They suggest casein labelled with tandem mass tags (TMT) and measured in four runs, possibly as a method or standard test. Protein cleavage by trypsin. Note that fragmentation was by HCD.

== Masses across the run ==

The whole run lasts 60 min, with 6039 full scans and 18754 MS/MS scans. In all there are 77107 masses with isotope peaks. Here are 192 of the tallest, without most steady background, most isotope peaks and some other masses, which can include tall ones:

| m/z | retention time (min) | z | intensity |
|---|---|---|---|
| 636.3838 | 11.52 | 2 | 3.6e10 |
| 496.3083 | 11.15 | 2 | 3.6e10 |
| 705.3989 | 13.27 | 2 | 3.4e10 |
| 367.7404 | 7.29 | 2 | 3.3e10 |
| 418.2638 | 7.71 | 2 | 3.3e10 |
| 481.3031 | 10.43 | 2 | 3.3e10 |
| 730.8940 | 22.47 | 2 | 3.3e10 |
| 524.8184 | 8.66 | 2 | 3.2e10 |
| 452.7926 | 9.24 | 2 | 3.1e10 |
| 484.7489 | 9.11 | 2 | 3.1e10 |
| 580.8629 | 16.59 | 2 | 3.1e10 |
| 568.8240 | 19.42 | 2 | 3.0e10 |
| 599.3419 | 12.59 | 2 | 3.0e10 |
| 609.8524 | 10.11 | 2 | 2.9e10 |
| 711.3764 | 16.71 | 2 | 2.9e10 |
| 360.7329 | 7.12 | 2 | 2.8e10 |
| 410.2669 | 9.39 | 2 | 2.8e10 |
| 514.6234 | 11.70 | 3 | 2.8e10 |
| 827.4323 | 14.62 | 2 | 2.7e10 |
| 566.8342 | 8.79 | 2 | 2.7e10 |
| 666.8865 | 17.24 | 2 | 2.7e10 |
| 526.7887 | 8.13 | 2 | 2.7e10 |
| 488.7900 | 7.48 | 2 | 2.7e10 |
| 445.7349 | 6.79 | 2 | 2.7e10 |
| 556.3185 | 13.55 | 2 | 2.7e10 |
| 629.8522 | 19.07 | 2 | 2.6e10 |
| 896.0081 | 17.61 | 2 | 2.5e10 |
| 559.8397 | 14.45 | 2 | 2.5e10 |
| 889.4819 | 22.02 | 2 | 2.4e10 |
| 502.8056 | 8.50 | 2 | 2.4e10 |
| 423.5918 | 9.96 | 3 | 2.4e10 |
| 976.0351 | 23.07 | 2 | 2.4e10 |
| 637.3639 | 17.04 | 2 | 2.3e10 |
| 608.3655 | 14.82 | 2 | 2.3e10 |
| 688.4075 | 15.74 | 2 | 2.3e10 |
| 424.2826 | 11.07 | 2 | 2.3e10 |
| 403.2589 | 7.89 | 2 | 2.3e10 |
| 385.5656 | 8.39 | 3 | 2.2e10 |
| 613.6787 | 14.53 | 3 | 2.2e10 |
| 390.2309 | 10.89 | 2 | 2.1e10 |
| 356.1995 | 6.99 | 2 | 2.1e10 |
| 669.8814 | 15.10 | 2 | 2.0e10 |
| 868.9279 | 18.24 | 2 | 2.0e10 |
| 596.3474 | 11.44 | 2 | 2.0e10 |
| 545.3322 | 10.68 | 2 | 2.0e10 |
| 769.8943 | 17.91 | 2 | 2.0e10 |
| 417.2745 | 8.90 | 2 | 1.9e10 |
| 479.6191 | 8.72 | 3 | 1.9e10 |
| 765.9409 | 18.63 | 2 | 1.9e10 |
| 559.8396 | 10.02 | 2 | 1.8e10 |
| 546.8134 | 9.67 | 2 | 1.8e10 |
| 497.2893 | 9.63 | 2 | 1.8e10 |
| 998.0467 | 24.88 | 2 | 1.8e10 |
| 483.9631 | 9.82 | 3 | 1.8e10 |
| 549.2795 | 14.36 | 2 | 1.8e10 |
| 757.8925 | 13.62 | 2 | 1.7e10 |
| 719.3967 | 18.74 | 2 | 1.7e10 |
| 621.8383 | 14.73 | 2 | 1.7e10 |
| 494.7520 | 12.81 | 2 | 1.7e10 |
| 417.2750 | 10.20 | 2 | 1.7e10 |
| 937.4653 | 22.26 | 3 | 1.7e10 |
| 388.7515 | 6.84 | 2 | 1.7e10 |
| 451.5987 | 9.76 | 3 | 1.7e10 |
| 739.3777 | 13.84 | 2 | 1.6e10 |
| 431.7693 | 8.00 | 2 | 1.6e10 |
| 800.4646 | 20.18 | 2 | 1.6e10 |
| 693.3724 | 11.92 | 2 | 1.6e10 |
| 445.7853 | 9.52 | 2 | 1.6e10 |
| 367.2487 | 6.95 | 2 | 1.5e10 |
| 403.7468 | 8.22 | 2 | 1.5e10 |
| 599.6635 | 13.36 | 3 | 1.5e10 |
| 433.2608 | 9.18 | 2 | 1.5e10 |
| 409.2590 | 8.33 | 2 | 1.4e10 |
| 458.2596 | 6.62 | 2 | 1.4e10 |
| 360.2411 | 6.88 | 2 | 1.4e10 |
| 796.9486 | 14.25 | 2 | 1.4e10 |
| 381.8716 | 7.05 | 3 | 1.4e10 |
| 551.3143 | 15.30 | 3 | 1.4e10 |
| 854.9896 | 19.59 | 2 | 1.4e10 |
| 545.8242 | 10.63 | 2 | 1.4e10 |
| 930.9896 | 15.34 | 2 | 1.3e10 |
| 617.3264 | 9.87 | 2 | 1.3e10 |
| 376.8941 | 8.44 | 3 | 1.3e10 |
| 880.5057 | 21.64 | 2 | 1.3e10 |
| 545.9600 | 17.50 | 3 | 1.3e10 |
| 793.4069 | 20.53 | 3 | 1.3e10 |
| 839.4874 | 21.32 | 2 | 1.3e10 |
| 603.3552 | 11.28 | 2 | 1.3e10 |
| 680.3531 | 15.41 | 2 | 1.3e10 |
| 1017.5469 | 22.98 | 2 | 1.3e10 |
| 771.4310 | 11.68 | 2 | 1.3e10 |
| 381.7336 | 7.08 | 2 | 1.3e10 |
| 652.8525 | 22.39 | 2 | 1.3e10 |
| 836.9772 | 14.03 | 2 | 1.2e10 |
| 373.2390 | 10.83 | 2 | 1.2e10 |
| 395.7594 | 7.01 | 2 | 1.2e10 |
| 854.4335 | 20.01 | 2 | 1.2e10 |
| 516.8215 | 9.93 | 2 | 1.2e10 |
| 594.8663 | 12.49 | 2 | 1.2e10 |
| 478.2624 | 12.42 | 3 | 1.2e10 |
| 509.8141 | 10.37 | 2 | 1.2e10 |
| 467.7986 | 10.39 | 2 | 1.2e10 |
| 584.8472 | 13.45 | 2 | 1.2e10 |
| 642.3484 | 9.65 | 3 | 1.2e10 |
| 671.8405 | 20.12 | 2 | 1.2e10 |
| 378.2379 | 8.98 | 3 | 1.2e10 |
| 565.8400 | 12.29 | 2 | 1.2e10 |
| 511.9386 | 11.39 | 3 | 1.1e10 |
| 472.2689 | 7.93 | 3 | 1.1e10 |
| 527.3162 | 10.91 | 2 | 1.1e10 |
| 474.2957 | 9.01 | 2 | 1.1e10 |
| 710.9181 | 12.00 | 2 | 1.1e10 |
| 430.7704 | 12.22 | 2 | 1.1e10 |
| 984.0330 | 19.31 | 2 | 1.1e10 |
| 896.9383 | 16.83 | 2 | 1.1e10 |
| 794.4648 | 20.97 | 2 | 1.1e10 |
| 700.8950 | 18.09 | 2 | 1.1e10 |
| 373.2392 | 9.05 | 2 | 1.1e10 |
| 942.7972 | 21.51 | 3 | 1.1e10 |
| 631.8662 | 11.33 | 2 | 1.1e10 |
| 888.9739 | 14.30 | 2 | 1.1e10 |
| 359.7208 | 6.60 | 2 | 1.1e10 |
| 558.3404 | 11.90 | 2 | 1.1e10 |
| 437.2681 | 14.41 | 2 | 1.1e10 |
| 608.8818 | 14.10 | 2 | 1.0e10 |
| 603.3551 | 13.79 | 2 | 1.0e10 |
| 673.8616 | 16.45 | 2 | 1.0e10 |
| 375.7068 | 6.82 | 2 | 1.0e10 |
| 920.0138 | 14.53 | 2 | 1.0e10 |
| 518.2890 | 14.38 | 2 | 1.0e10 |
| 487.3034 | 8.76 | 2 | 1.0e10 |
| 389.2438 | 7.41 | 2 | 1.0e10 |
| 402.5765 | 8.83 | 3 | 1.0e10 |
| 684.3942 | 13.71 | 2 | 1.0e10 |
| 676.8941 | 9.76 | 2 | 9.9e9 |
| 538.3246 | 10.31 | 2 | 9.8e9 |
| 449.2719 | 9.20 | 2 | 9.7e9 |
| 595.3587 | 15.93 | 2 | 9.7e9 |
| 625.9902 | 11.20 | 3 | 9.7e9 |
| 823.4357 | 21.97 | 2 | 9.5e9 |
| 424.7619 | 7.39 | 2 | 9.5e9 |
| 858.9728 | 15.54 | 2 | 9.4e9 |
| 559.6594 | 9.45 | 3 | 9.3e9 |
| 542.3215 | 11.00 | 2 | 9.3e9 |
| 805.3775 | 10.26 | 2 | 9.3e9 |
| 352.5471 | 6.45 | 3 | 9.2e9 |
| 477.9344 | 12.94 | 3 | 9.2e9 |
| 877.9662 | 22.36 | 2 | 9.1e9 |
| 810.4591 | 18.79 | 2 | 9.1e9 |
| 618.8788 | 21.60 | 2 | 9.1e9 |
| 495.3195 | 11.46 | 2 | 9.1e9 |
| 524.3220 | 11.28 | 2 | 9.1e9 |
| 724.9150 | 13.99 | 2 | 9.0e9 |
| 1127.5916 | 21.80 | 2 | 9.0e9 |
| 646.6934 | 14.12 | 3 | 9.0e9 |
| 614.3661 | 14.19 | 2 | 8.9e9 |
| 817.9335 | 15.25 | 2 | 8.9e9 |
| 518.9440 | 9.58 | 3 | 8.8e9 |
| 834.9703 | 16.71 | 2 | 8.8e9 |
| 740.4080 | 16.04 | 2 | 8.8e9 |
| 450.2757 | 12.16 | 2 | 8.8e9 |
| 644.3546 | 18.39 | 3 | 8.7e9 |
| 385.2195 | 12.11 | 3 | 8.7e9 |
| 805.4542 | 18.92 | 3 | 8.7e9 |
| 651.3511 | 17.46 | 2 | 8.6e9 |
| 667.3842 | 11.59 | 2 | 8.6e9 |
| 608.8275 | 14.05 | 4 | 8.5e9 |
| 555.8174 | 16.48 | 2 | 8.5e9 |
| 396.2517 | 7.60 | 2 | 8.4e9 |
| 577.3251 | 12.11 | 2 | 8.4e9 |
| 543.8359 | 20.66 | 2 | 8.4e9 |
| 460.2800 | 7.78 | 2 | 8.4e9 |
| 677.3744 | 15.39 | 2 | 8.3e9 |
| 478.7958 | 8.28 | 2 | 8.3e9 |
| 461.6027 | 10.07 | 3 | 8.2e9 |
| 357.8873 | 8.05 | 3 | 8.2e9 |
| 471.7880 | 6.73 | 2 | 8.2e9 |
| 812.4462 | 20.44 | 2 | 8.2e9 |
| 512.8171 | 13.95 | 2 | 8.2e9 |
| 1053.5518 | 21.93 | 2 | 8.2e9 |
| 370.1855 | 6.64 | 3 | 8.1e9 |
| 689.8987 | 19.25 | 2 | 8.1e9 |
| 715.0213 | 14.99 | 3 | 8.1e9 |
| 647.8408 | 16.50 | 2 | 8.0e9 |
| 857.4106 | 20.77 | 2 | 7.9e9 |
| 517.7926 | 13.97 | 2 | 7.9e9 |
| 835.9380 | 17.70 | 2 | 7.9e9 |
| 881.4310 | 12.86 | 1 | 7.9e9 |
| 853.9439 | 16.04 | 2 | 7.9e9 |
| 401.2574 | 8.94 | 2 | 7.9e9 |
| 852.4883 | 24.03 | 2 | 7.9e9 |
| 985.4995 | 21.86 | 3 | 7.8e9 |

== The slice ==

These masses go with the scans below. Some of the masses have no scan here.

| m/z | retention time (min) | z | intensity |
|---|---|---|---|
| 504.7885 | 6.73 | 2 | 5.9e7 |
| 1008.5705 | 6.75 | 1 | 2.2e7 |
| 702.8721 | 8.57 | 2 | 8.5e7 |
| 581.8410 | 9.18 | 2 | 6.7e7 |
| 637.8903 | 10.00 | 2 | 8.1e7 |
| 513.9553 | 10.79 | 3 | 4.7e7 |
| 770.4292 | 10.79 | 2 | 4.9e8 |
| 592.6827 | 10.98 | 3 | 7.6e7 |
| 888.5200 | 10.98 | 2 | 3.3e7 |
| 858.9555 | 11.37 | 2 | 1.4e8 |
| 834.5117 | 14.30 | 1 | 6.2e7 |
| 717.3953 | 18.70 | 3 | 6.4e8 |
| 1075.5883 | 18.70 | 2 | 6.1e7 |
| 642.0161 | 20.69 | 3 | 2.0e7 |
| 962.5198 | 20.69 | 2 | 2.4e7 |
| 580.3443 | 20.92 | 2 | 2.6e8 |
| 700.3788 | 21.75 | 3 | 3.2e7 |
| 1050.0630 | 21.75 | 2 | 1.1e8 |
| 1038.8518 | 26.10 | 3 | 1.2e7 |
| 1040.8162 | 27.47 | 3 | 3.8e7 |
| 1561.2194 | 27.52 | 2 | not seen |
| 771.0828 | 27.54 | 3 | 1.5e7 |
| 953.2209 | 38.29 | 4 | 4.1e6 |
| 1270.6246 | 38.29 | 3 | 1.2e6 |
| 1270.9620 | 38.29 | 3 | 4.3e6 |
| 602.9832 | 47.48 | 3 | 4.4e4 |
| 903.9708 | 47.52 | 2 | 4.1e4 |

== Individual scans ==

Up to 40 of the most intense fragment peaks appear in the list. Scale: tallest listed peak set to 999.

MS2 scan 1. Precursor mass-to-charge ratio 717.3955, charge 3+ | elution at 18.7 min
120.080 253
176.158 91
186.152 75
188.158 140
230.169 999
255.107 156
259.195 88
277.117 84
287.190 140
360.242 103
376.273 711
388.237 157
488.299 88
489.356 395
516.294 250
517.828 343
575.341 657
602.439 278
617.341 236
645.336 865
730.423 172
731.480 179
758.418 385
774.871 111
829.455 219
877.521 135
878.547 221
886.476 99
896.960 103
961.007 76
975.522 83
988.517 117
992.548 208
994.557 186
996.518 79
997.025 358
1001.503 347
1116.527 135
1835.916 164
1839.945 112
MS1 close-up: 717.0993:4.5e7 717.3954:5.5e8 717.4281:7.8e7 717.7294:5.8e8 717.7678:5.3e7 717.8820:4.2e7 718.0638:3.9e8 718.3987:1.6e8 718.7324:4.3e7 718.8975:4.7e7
Best match: (tmt)-GTQEIAGDDRFELIK(tmt)
Confidence: 99%
Assigned peaks:
* 376.273 = y1
* 489.356 = y2
* 602.439 = y3
* 731.480 = y4
* 878.547 = y5
* 517.828 = y6++
* 575.341 = y7++
* 287.190 = b1
* 388.237 = b2
* 516.294 = b3
* 645.336 = b4
* 758.418 = b5
* 829.455 = b6
* 886.476 = b7
* 1001.503 = b8
* 1116.527 = b9
* 774.871 = b12++
* 259.195 = a1
* 360.242 = a2
* 488.299 = a3
* 617.341 = a4
* 730.423 = a5
* 277.117 = FE internal
* 120.080 = imm. F
* 230.169 = cleaved tag

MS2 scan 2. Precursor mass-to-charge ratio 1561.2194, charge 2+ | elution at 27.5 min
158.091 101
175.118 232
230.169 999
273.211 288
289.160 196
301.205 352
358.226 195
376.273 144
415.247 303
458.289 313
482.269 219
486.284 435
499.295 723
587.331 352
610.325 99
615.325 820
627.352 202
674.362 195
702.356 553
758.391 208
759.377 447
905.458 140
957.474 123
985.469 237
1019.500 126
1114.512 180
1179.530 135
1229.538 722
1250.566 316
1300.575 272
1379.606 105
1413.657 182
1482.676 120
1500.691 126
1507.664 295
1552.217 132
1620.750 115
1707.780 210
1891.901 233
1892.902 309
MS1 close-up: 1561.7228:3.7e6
Best match: (tmt)-AGGAESGPEEDALSLGAEAC(cam)NFMQPLGGR picked at isotope +1
Confidence: 95%
Next best: (tmt)-AGGAESGPEEDALSLGAEAC(cam)NFMQPVGAR picked at isotope +1 5%
More than one sequence is compatible with the scan.
Assigned peaks, taking the likeliest candidate:
* 175.118 = y1
* 289.160 = y3
* 499.295 = y5
* 627.352 = y6
* 758.391 = y7
* 905.458 = y8
* 1019.500 = y9
* 1179.530 = y10
* 1250.566 = y11
* 1379.606 = y12
* 1507.664 = y14
* 1620.750 = y15
* 1707.780 = y16
* 1891.901 = y18
* 301.205 = b1
* 358.226 = b2
* 415.247 = b3
* 486.284 = b4
* 615.325 = b5
* 702.356 = b6
* 759.377 = b7
* 985.469 = b9
* 1114.512 = b10
* 1229.538 = b11
* 1300.575 = b12
* 1413.657 = b13
* 1500.691 = b14
* 158.091 = y1-NH3
* 482.269 = y5-NH3
* 610.325 = y6-NH3
* 1482.676 = b14-H2O
* 273.211 = a1
* 458.289 = a4
* 587.331 = a5
* 674.362 = a6
* 957.474 = a9
* 1552.217 = parent-NH3++
* 230.169 = cleaved tag
* 1892.902 = y18 M+1

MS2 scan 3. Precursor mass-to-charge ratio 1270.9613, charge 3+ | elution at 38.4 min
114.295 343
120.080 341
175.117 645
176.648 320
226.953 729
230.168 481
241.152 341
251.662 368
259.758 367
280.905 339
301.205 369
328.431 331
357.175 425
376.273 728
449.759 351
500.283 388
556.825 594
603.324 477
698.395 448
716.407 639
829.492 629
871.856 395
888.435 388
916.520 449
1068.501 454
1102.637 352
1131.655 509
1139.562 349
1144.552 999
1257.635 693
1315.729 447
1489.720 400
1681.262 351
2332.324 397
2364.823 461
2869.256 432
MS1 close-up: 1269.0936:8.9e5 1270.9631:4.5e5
Best match: (tmt)-ASGASILSTLANLEGEETFEATMLGQAEEVVQER picked at isotope +1
Confidence: 90%
Assigned peaks:
* 175.117 = y1
* 888.435 = y7
* 1144.552 = y10
* 1257.635 = y11
* 1489.720 = y13
* 301.205 = b1
* 603.324 = b5
* 716.407 = b6
* 829.492 = b7
* 916.520 = b8
* 1315.729 = b12
* 698.395 = b6-H2O
* 357.175 = NLE internal
* 120.080 = imm. F
* 230.168 = cleaved tag

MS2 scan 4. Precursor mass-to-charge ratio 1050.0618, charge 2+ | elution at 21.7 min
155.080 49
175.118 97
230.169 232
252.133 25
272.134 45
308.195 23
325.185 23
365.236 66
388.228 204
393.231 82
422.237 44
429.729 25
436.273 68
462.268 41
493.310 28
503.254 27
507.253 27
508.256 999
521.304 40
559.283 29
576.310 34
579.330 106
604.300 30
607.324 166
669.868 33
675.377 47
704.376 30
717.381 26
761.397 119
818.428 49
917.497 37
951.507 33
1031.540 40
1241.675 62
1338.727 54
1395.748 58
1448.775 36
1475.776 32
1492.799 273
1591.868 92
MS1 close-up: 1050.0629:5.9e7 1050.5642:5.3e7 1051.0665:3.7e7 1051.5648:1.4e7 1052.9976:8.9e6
Best match: (tmt)-YDVPGPPLNVTITDVNR
Confidence: 99%
Assigned peaks:
* 175.118 = y1
* 388.228 = y3
* 503.254 = y4
* 604.300 = y5
* 717.381 = y6
* 818.428 = y7
* 917.497 = y8
* 1031.540 = y9
* 1241.675 = y11
* 1338.727 = y12
* 669.868 = y12++
* 1395.748 = y13
* 1492.799 = y14
* 1591.868 = y15
* 393.231 = b1
* 508.256 = b2
* 607.324 = b3
* 704.376 = b4
* 761.397 = b5
* 272.134 = y2-NH3
* 1475.776 = y14-NH3
* 365.236 = a1
* 579.330 = a3
* 155.080 = PG internal
* 252.133 = PGP internal
* 308.195 = PPL internal
* 325.185 = PLN internal
* 422.237 = PPLN internal
* 462.268 = PGPPL internal
* 521.304 = PPLNV internal
* 576.310 = PGPPLN internal
* 230.169 = cleaved tag

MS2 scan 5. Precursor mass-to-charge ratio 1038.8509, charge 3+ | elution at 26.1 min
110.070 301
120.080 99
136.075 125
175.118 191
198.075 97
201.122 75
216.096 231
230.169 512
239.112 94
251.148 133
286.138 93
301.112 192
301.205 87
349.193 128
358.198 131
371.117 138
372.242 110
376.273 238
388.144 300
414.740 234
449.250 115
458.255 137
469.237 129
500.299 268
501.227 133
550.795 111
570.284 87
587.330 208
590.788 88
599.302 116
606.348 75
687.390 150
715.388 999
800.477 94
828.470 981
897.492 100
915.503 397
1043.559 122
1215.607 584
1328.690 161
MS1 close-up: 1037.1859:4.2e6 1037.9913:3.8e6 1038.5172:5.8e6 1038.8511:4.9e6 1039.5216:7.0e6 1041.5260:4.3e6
Best match: (tmt)-N(deam)GNPVAENFRVEEVSLPDTINEGQVR picked at isotope +1
Confidence: 35%
Next best: (tmt)-NGN(deam)PVAENFRVEEVSLPDTINEGQVR picked at isotope +1 10%; other 55%
Assigned peaks, taking the likeliest candidate:
* 175.118 = y1
* 1328.690 = y12
* 120.080 = imm. F
* 230.169 = cleaved tag

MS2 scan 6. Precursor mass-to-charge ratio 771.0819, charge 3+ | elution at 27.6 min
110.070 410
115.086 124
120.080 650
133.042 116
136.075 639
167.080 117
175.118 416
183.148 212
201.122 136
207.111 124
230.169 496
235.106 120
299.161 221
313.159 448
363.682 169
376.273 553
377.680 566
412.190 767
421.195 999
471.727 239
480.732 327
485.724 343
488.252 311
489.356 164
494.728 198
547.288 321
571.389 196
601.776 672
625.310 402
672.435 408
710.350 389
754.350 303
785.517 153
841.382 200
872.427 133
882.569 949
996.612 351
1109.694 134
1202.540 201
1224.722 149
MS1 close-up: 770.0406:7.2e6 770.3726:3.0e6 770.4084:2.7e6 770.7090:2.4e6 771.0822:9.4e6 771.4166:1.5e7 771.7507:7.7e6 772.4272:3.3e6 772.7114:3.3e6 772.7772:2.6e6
Best match: (tmt)-EEHESFVDINPLTGIILR
Confidence: 99%
Assigned peaks:
* 175.118 = y1
* 571.389 = y5
* 672.435 = y6
* 785.517 = y7
* 882.569 = y8
* 996.612 = y9
* 1109.694 = y10
* 1224.722 = y11
* 488.252 = b2
* 625.310 = b3
* 313.159 = b3++
* 754.350 = b4
* 377.680 = b4++
* 841.382 = b5
* 421.195 = b5++
* 494.728 = b6++
* 1202.540 = b8
* 601.776 = b8++
* 412.190 = b5-H2O++
* 485.724 = b6-H2O++
* 207.111 = SF-CO internal
* 235.106 = SF internal
* 110.070 = imm. H
* 120.080 = imm. F
* 230.169 = cleaved tag

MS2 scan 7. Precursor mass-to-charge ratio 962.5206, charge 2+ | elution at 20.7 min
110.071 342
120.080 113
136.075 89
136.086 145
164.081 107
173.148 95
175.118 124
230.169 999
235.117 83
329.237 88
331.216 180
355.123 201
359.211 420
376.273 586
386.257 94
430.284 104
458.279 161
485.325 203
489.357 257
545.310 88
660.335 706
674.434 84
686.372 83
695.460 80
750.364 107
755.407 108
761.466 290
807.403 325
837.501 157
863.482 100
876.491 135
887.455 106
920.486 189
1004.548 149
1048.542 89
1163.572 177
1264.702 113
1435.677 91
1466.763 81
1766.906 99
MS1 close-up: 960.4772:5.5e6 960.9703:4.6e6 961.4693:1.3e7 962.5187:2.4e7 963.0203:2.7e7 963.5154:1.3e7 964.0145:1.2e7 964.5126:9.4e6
Best match: (tmt)-EVSDFIQDSGQIK(tmt)
Confidence: 99%
Assigned peaks:
* 376.273 = y1
* 489.357 = y2
* 674.434 = y4
* 761.466 = y5
* 876.491 = y6
* 1004.548 = y7
* 1264.702 = y9
* 1466.763 = y11
* 359.211 = b1
* 458.279 = b2
* 545.310 = b3
* 660.335 = b4
* 807.403 = b5
* 920.486 = b6
* 1048.542 = b7
* 1163.572 = b8
* 1435.677 = b11
* 331.216 = a1
* 430.284 = a2
* 120.080 = imm. F
* 230.169 = cleaved tag

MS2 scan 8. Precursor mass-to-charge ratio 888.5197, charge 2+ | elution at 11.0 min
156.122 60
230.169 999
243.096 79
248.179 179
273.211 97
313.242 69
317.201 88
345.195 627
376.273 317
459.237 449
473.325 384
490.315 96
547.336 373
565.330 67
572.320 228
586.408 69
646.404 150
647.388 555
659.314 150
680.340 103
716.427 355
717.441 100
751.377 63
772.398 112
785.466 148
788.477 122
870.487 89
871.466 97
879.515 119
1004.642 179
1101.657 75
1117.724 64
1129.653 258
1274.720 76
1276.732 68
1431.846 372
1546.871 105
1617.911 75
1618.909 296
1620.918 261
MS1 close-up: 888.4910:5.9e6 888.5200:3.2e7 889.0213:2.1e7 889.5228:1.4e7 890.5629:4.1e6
Best match: (tmt)-N(deam)GQEIK(tmt)PSSK(tmt)
Confidence: 99%
Assigned peaks:
* 376.273 = y1
* 647.388 = y4
* 1004.642 = y5
* 1117.724 = y6
* 1431.846 = y9
* 716.427 = y9++
* 345.195 = b1
* 659.314 = b4
* 772.398 = b5
* 1129.653 = b6
* 565.330 = b6++
* 317.201 = a1
* 1101.657 = a6
* 879.515 = parent-H2O++
* 230.169 = cleaved tag

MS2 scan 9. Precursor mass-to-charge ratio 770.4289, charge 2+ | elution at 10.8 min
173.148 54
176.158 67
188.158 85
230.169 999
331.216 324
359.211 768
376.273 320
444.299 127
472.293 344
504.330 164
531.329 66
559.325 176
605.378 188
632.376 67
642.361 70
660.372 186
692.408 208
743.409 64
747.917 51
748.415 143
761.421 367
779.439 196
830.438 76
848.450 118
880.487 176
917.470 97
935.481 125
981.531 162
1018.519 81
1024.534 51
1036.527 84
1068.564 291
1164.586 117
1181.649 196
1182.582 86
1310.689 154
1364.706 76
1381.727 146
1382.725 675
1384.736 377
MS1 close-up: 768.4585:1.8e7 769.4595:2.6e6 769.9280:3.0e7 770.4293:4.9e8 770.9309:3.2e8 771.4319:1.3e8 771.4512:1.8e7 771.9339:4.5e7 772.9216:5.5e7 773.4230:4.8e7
Best match: (tmt)-ELSTTSSTQK(tmt)
Confidence: 99%
Assigned peaks:
* 376.273 = y1
* 504.330 = y2
* 605.378 = y3
* 692.408 = y4
* 779.439 = y5
* 880.487 = y6
* 981.531 = y7
* 1068.564 = y8
* 1181.649 = y9
* 359.211 = b1
* 472.293 = b2
* 559.325 = b3
* 660.372 = b4
* 761.421 = b5
* 848.450 = b6
* 935.481 = b7
* 1036.527 = b8
* 1164.586 = b9
* 642.361 = b4-H2O
* 743.409 = b5-H2O
* 830.438 = b6-H2O
* 917.470 = b7-H2O
* 1018.519 = b8-H2O
* 331.216 = a1
* 444.299 = a2
* 531.329 = a3
* 632.376 = a4
* 230.169 = cleaved tag

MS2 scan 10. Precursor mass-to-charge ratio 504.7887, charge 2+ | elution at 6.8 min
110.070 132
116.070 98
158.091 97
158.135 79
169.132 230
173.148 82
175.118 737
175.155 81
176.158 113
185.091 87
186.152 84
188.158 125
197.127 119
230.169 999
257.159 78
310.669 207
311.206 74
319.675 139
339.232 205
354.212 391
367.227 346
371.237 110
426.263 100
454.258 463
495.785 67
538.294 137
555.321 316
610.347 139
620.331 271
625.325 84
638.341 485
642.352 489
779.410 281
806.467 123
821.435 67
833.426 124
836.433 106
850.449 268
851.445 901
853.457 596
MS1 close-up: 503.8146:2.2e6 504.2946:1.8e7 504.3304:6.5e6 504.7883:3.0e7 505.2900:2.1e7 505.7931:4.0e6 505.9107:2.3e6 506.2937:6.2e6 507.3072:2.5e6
Best match: (tmt)-HSPSPVR
Confidence: 90%
Assigned peaks:
* 175.118 = y1
* 371.237 = y3
* 555.321 = y5
* 642.352 = y6
* 367.227 = b1
* 454.258 = b2
* 638.341 = b4
* 319.675 = b4++
* 158.091 = y1-NH3
* 257.159 = y2-NH3
* 354.212 = y3-NH3
* 538.294 = y5-NH3
* 625.325 = y6-NH3
* 620.331 = b4-H2O
* 310.669 = b4-H2O++
* 339.232 = a1
* 426.263 = a2
* 610.347 = a4
* 495.785 = parent-H2O++
* 169.132 = PV-CO internal
* 185.091 = SP internal
* 197.127 = PV internal
* 110.070 = imm. H
* 230.169 = cleaved tag

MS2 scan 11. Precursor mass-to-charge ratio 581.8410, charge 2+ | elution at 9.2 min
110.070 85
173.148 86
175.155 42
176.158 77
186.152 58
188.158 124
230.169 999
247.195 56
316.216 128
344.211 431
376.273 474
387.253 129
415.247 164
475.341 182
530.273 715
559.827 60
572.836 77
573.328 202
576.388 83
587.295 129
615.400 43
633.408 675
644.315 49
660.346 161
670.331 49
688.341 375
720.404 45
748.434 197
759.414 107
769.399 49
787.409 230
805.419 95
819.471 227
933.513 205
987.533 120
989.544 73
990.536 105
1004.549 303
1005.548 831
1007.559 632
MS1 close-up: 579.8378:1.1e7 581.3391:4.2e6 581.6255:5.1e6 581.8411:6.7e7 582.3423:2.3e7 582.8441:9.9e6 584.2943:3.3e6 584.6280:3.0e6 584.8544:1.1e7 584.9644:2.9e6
Best match: (tmt)-NADGTVK(tmt)
Confidence: 99%
Assigned peaks:
* 376.273 = y1
* 475.341 = y2
* 576.388 = y3
* 633.408 = y4
* 748.434 = y5
* 819.471 = y6
* 344.211 = b1
* 415.247 = b2
* 530.273 = b3
* 587.295 = b4
* 688.341 = b5
* 787.409 = b6
* 615.400 = y4-H2O
* 670.331 = b5-H2O
* 769.399 = b6-H2O
* 316.216 = a1
* 387.253 = a2
* 660.346 = a5
* 759.414 = a6
* 572.836 = parent-H2O++
* 573.328 = parent-NH3++
* 230.169 = cleaved tag

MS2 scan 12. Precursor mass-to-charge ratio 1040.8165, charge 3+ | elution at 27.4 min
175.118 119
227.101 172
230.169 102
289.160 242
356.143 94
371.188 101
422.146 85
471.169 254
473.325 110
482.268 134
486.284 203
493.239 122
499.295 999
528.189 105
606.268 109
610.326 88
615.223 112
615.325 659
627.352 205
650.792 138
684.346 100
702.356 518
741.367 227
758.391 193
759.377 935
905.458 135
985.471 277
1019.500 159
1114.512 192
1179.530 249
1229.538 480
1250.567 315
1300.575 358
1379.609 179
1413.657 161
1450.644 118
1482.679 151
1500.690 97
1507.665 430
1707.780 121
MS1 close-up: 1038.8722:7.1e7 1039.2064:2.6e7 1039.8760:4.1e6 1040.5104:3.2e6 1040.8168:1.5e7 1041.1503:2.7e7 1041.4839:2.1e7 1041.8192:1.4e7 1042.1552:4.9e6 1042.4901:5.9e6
Best match: (tmt)-AGGAESGPEEDALSLGAEAC(cam)NFMQPLGGR
Confidence: 95%
Assigned peaks:
* 175.118 = y1
* 289.160 = y3
* 499.295 = y5
* 627.352 = y6
* 758.391 = y7
* 905.458 = y8
* 1019.500 = y9
* 1179.530 = y10
* 1250.567 = y11
* 1379.609 = y12
* 1450.644 = y13
* 1507.665 = y14
* 1707.780 = y16
* 486.284 = b4
* 615.325 = b5
* 702.356 = b6
* 759.377 = b7
* 985.471 = b9
* 1114.512 = b10
* 1229.538 = b11
* 1300.575 = b12
* 1413.657 = b13
* 1500.690 = b14
* 482.268 = y5-NH3
* 610.326 = y6-NH3
* 371.188 = y7-NH3++
* 684.346 = b6-H2O
* 741.367 = b7-H2O
* 1482.679 = b14-H2O
* 227.101 = PE internal
* 356.143 = PEE internal
* 422.146 = C(cam)NF internal
* 471.169 = PEED internal
* 230.169 = cleaved tag

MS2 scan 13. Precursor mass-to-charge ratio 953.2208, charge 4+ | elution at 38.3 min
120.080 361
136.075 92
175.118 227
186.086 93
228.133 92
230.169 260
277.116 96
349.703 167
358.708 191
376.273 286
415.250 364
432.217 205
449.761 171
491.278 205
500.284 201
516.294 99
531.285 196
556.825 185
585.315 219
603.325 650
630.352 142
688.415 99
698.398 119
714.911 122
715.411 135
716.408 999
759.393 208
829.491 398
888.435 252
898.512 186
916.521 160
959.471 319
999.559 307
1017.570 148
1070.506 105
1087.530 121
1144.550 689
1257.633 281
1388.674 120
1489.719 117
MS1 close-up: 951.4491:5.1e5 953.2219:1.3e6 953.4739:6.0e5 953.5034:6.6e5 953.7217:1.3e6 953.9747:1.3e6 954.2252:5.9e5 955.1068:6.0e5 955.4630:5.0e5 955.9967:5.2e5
Best match: (tmt)-ASGASILSTLANLEGEETFEATMLGQAEEVVQER
Confidence: 99%
Assigned peaks:
* 175.118 = y1
* 432.217 = y3
* 531.285 = y4
* 630.352 = y5
* 759.393 = y6
* 888.435 = y7
* 959.471 = y8
* 1087.530 = y9
* 1144.550 = y10
* 1257.633 = y11
* 1388.674 = y12
* 1489.719 = y13
* 516.294 = b4
* 603.325 = b5
* 716.408 = b6
* 829.491 = b7
* 916.521 = b8
* 1017.570 = b9
* 1070.506 = y9-NH3
* 585.315 = b5-H2O
* 698.398 = b6-H2O
* 898.512 = b8-H2O
* 999.559 = b9-H2O
* 688.415 = a6
* 186.086 = AN internal
* 228.133 = NL internal
* 277.116 = FE internal
* 415.250 = ILST internal
* 120.080 = imm. F
* 230.169 = cleaved tag

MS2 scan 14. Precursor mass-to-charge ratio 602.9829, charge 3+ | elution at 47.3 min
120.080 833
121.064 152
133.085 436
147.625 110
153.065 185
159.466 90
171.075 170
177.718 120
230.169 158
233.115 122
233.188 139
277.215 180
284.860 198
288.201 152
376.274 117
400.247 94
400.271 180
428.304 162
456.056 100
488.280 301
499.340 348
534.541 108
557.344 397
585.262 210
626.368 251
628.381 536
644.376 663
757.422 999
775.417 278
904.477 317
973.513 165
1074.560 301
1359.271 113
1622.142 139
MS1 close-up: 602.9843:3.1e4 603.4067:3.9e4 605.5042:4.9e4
Best match: (tmt)-VVESMQSTLDAEIR
Confidence: 99%
Assigned peaks:
* 288.201 = y2
* 488.280 = y4
* 428.304 = b2
* 557.344 = b3
* 644.376 = b4
* 775.417 = b5
* 626.368 = b4-H2O
* 230.169 = cleaved tag

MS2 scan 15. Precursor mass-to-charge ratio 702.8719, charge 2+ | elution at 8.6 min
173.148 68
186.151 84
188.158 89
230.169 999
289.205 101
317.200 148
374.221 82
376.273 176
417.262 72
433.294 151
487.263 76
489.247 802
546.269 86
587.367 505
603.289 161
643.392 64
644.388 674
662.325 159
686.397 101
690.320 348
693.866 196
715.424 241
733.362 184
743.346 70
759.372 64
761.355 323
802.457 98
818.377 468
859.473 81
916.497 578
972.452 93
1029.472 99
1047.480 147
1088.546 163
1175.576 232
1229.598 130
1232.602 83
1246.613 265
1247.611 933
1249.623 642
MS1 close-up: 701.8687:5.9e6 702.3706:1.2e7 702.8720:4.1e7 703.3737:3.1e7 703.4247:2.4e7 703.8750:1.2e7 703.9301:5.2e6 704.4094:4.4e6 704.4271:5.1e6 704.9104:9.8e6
Best match: (tmt)-SGDGGSAGPGGK(tmt)
Confidence: 99%
Assigned peaks:
* 376.273 = y1
* 433.294 = y2
* 587.367 = y4
* 644.388 = y5
* 715.424 = y6
* 802.457 = y7
* 859.473 = y8
* 916.497 = y9
* 1088.546 = y11
* 317.200 = b1
* 374.221 = b2
* 489.247 = b3
* 546.269 = b4
* 603.289 = b5
* 690.320 = b6
* 761.355 = b7
* 818.377 = b8
* 972.452 = b10
* 1029.472 = b11
* 743.346 = b7-H2O
* 289.205 = a1
* 662.325 = a6
* 733.362 = a7
* 693.866 = parent-H2O++
* 230.169 = cleaved tag

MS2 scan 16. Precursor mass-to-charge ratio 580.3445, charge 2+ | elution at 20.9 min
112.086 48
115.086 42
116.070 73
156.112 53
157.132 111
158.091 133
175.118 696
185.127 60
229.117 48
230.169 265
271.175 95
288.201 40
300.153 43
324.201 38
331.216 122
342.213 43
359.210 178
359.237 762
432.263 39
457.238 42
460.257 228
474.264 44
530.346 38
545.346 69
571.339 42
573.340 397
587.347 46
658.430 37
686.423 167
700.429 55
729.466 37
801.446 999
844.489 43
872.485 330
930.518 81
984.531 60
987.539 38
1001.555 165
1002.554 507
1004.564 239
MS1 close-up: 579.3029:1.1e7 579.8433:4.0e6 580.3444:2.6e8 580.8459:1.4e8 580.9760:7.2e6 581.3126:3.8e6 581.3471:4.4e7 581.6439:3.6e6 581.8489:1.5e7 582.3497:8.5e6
Best match: (tmt)-ETLLDAIR
Confidence: 99%
Assigned peaks:
* 175.118 = y1
* 288.201 = y2
* 359.237 = y3
* 474.264 = y4
* 587.347 = y5
* 700.429 = y6
* 359.210 = b1
* 460.257 = b2
* 573.340 = b3
* 686.423 = b4
* 801.446 = b5
* 872.485 = b6
* 158.091 = y1-NH3
* 271.175 = y2-NH3
* 342.213 = y3-NH3
* 457.238 = y4-NH3
* 331.216 = a1
* 432.263 = a2
* 545.346 = a3
* 658.430 = a4
* 844.489 = a6
* 571.339 = parent-H2O++
* 157.132 = AI-CO internal
* 185.127 = AI internal
* 229.117 = LD internal
* 300.153 = LDA internal
* 112.086 = imm. R-NH3
* 230.169 = cleaved tag

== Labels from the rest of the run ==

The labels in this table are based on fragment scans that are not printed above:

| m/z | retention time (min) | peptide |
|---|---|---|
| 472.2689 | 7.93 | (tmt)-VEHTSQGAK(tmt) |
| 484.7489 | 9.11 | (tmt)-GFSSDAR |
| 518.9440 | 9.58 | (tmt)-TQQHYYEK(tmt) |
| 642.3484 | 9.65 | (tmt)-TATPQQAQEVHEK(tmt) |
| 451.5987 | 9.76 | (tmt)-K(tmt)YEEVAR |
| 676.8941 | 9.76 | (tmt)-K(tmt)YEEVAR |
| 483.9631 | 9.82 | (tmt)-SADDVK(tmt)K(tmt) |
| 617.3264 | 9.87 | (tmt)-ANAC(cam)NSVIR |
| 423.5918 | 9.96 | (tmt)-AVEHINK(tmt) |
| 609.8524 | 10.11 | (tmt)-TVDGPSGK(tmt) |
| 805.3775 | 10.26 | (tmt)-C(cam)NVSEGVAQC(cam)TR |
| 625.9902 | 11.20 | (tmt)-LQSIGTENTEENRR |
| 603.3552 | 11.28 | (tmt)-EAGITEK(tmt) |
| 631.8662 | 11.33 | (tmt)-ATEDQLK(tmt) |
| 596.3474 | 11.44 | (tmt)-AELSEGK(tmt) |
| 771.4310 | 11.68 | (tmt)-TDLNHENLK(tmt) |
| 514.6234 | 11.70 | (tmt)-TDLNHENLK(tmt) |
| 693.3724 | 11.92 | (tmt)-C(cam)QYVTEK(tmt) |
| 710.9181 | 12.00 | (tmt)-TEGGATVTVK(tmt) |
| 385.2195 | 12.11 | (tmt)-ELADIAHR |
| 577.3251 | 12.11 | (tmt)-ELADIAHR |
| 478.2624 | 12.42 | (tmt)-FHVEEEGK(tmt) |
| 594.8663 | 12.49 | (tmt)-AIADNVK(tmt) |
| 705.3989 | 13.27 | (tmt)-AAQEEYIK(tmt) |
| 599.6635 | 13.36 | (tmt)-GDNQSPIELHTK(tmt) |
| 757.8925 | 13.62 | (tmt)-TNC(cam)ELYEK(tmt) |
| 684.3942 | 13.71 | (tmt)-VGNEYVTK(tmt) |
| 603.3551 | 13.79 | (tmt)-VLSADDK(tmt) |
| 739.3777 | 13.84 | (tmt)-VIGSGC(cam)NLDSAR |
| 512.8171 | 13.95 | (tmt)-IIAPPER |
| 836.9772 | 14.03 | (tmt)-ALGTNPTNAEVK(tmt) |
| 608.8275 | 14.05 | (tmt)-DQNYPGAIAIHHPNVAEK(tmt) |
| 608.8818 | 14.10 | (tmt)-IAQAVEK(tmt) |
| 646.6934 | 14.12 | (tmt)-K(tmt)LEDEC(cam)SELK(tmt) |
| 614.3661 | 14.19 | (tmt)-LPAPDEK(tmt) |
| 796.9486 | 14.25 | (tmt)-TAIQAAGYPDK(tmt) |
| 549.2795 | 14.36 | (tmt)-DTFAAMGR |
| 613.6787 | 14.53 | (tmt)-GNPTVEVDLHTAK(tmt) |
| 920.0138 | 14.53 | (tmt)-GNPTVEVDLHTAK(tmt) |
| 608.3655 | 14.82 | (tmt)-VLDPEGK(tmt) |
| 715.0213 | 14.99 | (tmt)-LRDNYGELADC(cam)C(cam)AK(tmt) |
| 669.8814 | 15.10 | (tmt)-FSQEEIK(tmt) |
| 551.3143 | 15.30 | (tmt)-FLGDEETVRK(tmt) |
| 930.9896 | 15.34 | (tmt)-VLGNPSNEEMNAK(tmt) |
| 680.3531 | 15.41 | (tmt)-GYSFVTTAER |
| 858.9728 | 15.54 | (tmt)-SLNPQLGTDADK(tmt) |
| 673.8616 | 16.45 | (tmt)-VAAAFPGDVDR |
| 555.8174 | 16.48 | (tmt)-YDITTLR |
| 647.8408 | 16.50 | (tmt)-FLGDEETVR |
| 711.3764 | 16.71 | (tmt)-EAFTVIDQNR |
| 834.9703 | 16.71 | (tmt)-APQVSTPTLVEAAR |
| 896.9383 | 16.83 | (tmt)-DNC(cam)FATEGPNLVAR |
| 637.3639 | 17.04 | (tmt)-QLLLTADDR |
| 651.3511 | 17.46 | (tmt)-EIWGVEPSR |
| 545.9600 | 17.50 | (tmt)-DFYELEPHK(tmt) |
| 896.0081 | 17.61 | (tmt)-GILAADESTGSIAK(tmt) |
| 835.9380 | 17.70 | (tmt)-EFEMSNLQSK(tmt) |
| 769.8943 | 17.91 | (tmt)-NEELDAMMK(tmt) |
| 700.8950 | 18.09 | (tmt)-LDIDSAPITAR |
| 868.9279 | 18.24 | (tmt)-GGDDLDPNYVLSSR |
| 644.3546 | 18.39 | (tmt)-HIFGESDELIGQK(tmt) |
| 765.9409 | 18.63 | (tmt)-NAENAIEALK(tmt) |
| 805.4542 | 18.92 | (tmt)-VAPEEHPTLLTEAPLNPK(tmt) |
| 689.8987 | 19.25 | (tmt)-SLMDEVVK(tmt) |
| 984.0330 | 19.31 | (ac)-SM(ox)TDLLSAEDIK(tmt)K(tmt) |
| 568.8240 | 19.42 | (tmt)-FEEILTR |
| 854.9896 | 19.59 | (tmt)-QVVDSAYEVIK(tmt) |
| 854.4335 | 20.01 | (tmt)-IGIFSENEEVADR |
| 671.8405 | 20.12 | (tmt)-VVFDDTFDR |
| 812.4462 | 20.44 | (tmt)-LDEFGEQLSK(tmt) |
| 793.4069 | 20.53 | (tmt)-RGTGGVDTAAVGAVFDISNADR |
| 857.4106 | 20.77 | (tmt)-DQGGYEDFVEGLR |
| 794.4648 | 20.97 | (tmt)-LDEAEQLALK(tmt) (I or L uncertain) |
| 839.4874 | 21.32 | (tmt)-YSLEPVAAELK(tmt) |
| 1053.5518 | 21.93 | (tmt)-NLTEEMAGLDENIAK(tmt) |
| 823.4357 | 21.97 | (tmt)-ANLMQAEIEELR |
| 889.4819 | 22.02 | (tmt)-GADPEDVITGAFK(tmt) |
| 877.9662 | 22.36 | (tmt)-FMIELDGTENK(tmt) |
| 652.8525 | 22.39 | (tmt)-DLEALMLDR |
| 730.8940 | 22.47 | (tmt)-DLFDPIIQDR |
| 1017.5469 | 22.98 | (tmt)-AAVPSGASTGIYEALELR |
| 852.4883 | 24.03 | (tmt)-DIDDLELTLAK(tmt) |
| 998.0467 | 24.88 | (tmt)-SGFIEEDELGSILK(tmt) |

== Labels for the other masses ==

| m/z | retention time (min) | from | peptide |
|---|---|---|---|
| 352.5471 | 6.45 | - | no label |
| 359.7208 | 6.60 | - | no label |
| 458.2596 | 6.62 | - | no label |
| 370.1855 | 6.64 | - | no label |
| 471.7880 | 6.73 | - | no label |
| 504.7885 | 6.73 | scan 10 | (tmt)-HSPSPVR |
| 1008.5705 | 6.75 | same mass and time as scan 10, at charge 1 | (tmt)-HSPSPVR |
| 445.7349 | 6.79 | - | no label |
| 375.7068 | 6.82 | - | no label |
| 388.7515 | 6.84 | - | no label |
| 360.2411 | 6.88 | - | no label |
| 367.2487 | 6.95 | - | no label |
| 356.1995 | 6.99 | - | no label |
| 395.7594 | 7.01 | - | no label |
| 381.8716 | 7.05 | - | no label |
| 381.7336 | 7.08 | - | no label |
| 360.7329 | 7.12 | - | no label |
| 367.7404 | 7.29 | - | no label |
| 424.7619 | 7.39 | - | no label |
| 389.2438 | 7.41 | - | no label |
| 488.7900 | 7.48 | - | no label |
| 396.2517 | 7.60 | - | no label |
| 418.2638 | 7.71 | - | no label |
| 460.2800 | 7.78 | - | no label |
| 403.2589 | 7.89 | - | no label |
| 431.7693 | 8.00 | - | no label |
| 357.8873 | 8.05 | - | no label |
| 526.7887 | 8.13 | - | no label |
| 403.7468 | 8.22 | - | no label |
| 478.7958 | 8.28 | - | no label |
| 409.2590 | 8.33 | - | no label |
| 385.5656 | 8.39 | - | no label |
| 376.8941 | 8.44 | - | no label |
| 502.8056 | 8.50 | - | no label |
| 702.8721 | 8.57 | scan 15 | (tmt)-SGDGGSAGPGGK(tmt) |
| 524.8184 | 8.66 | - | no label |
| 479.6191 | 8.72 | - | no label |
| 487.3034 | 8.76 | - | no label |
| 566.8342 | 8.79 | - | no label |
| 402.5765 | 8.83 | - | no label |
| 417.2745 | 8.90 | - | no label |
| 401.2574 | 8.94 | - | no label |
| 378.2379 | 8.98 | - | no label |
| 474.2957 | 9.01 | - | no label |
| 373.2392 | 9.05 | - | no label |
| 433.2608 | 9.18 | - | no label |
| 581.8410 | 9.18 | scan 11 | (tmt)-NADGTVK(tmt) |
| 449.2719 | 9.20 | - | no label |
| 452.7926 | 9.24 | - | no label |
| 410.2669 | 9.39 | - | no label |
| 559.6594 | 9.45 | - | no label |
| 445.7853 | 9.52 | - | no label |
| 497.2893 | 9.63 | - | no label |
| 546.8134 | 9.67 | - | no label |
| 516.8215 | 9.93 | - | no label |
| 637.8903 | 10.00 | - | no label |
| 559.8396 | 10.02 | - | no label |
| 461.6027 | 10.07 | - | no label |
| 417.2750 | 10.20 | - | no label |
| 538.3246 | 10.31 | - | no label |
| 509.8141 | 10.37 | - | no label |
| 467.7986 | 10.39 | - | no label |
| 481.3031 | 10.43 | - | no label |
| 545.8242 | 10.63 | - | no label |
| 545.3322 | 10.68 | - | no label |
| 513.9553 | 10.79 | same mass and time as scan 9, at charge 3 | (tmt)-ELSTTSSTQK(tmt) |
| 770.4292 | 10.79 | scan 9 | (tmt)-ELSTTSSTQK(tmt) |
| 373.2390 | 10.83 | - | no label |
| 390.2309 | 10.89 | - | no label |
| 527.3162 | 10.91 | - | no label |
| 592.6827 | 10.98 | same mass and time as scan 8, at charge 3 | (tmt)-N(deam)GQEIK(tmt)PSSK(tmt) |
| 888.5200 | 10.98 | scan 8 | (tmt)-N(deam)GQEIK(tmt)PSSK(tmt) |
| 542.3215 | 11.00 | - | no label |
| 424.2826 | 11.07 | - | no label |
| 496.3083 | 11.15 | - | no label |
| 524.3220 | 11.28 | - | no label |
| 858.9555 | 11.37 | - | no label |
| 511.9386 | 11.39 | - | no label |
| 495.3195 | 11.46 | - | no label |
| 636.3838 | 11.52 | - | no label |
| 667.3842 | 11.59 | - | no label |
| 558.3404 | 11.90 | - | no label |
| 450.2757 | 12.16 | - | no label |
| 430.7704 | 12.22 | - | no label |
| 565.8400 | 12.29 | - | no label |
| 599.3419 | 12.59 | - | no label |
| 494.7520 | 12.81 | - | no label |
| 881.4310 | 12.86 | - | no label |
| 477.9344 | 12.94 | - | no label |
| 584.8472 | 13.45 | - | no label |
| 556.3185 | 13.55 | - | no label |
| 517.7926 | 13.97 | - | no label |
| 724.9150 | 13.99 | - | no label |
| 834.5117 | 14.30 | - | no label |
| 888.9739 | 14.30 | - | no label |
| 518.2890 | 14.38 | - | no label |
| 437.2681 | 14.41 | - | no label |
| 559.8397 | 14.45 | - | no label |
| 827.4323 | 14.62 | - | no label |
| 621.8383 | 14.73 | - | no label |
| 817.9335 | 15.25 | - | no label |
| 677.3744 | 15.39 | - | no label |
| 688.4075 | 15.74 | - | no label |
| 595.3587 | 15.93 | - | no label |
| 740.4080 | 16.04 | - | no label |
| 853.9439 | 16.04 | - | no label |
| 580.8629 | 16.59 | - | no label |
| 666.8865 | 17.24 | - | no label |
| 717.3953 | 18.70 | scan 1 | (tmt)-GTQEIAGDDRFELIK(tmt) |
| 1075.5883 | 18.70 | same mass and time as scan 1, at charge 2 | (tmt)-GTQEIAGDDRFELIK(tmt) |
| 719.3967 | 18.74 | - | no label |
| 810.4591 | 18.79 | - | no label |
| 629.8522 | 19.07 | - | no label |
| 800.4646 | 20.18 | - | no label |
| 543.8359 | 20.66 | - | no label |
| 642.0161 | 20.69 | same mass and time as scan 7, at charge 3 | (tmt)-EVSDFIQDSGQIK(tmt) |
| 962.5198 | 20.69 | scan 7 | (tmt)-EVSDFIQDSGQIK(tmt) |
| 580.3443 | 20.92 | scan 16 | (tmt)-ETLLDAIR |
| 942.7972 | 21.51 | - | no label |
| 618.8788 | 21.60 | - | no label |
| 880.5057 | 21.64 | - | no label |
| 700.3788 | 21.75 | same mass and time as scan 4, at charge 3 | (tmt)-YDVPGPPLNVTITDVNR |
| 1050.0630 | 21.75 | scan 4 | (tmt)-YDVPGPPLNVTITDVNR |
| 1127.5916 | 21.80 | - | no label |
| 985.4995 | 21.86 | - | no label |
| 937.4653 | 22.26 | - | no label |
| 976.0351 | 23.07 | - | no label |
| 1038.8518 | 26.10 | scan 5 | (tmt)-N(deam)GNPVAENFRVEEVSLPDTINEGQVR picked at isotope +1 (only a guess) |
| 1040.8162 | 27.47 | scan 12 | (tmt)-AGGAESGPEEDALSLGAEAC(cam)NFMQPLGGR |
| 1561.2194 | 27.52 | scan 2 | (tmt)-AGGAESGPEEDALSLGAEAC(cam)NFMQPLGGR picked at isotope +1 |
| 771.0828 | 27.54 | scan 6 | (tmt)-EEHESFVDINPLTGIILR |
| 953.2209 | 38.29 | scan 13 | (tmt)-ASGASILSTLANLEGEETFEATMLGQAEEVVQER |
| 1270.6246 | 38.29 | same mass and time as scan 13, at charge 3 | (tmt)-ASGASILSTLANLEGEETFEATMLGQAEEVVQER |
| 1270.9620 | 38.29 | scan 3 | (tmt)-ASGASILSTLANLEGEETFEATMLGQAEEVVQER picked at isotope +1 |
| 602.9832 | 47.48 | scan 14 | (tmt)-VVESMQSTLDAEIR |
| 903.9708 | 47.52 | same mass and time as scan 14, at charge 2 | (tmt)-VVESMQSTLDAEIR |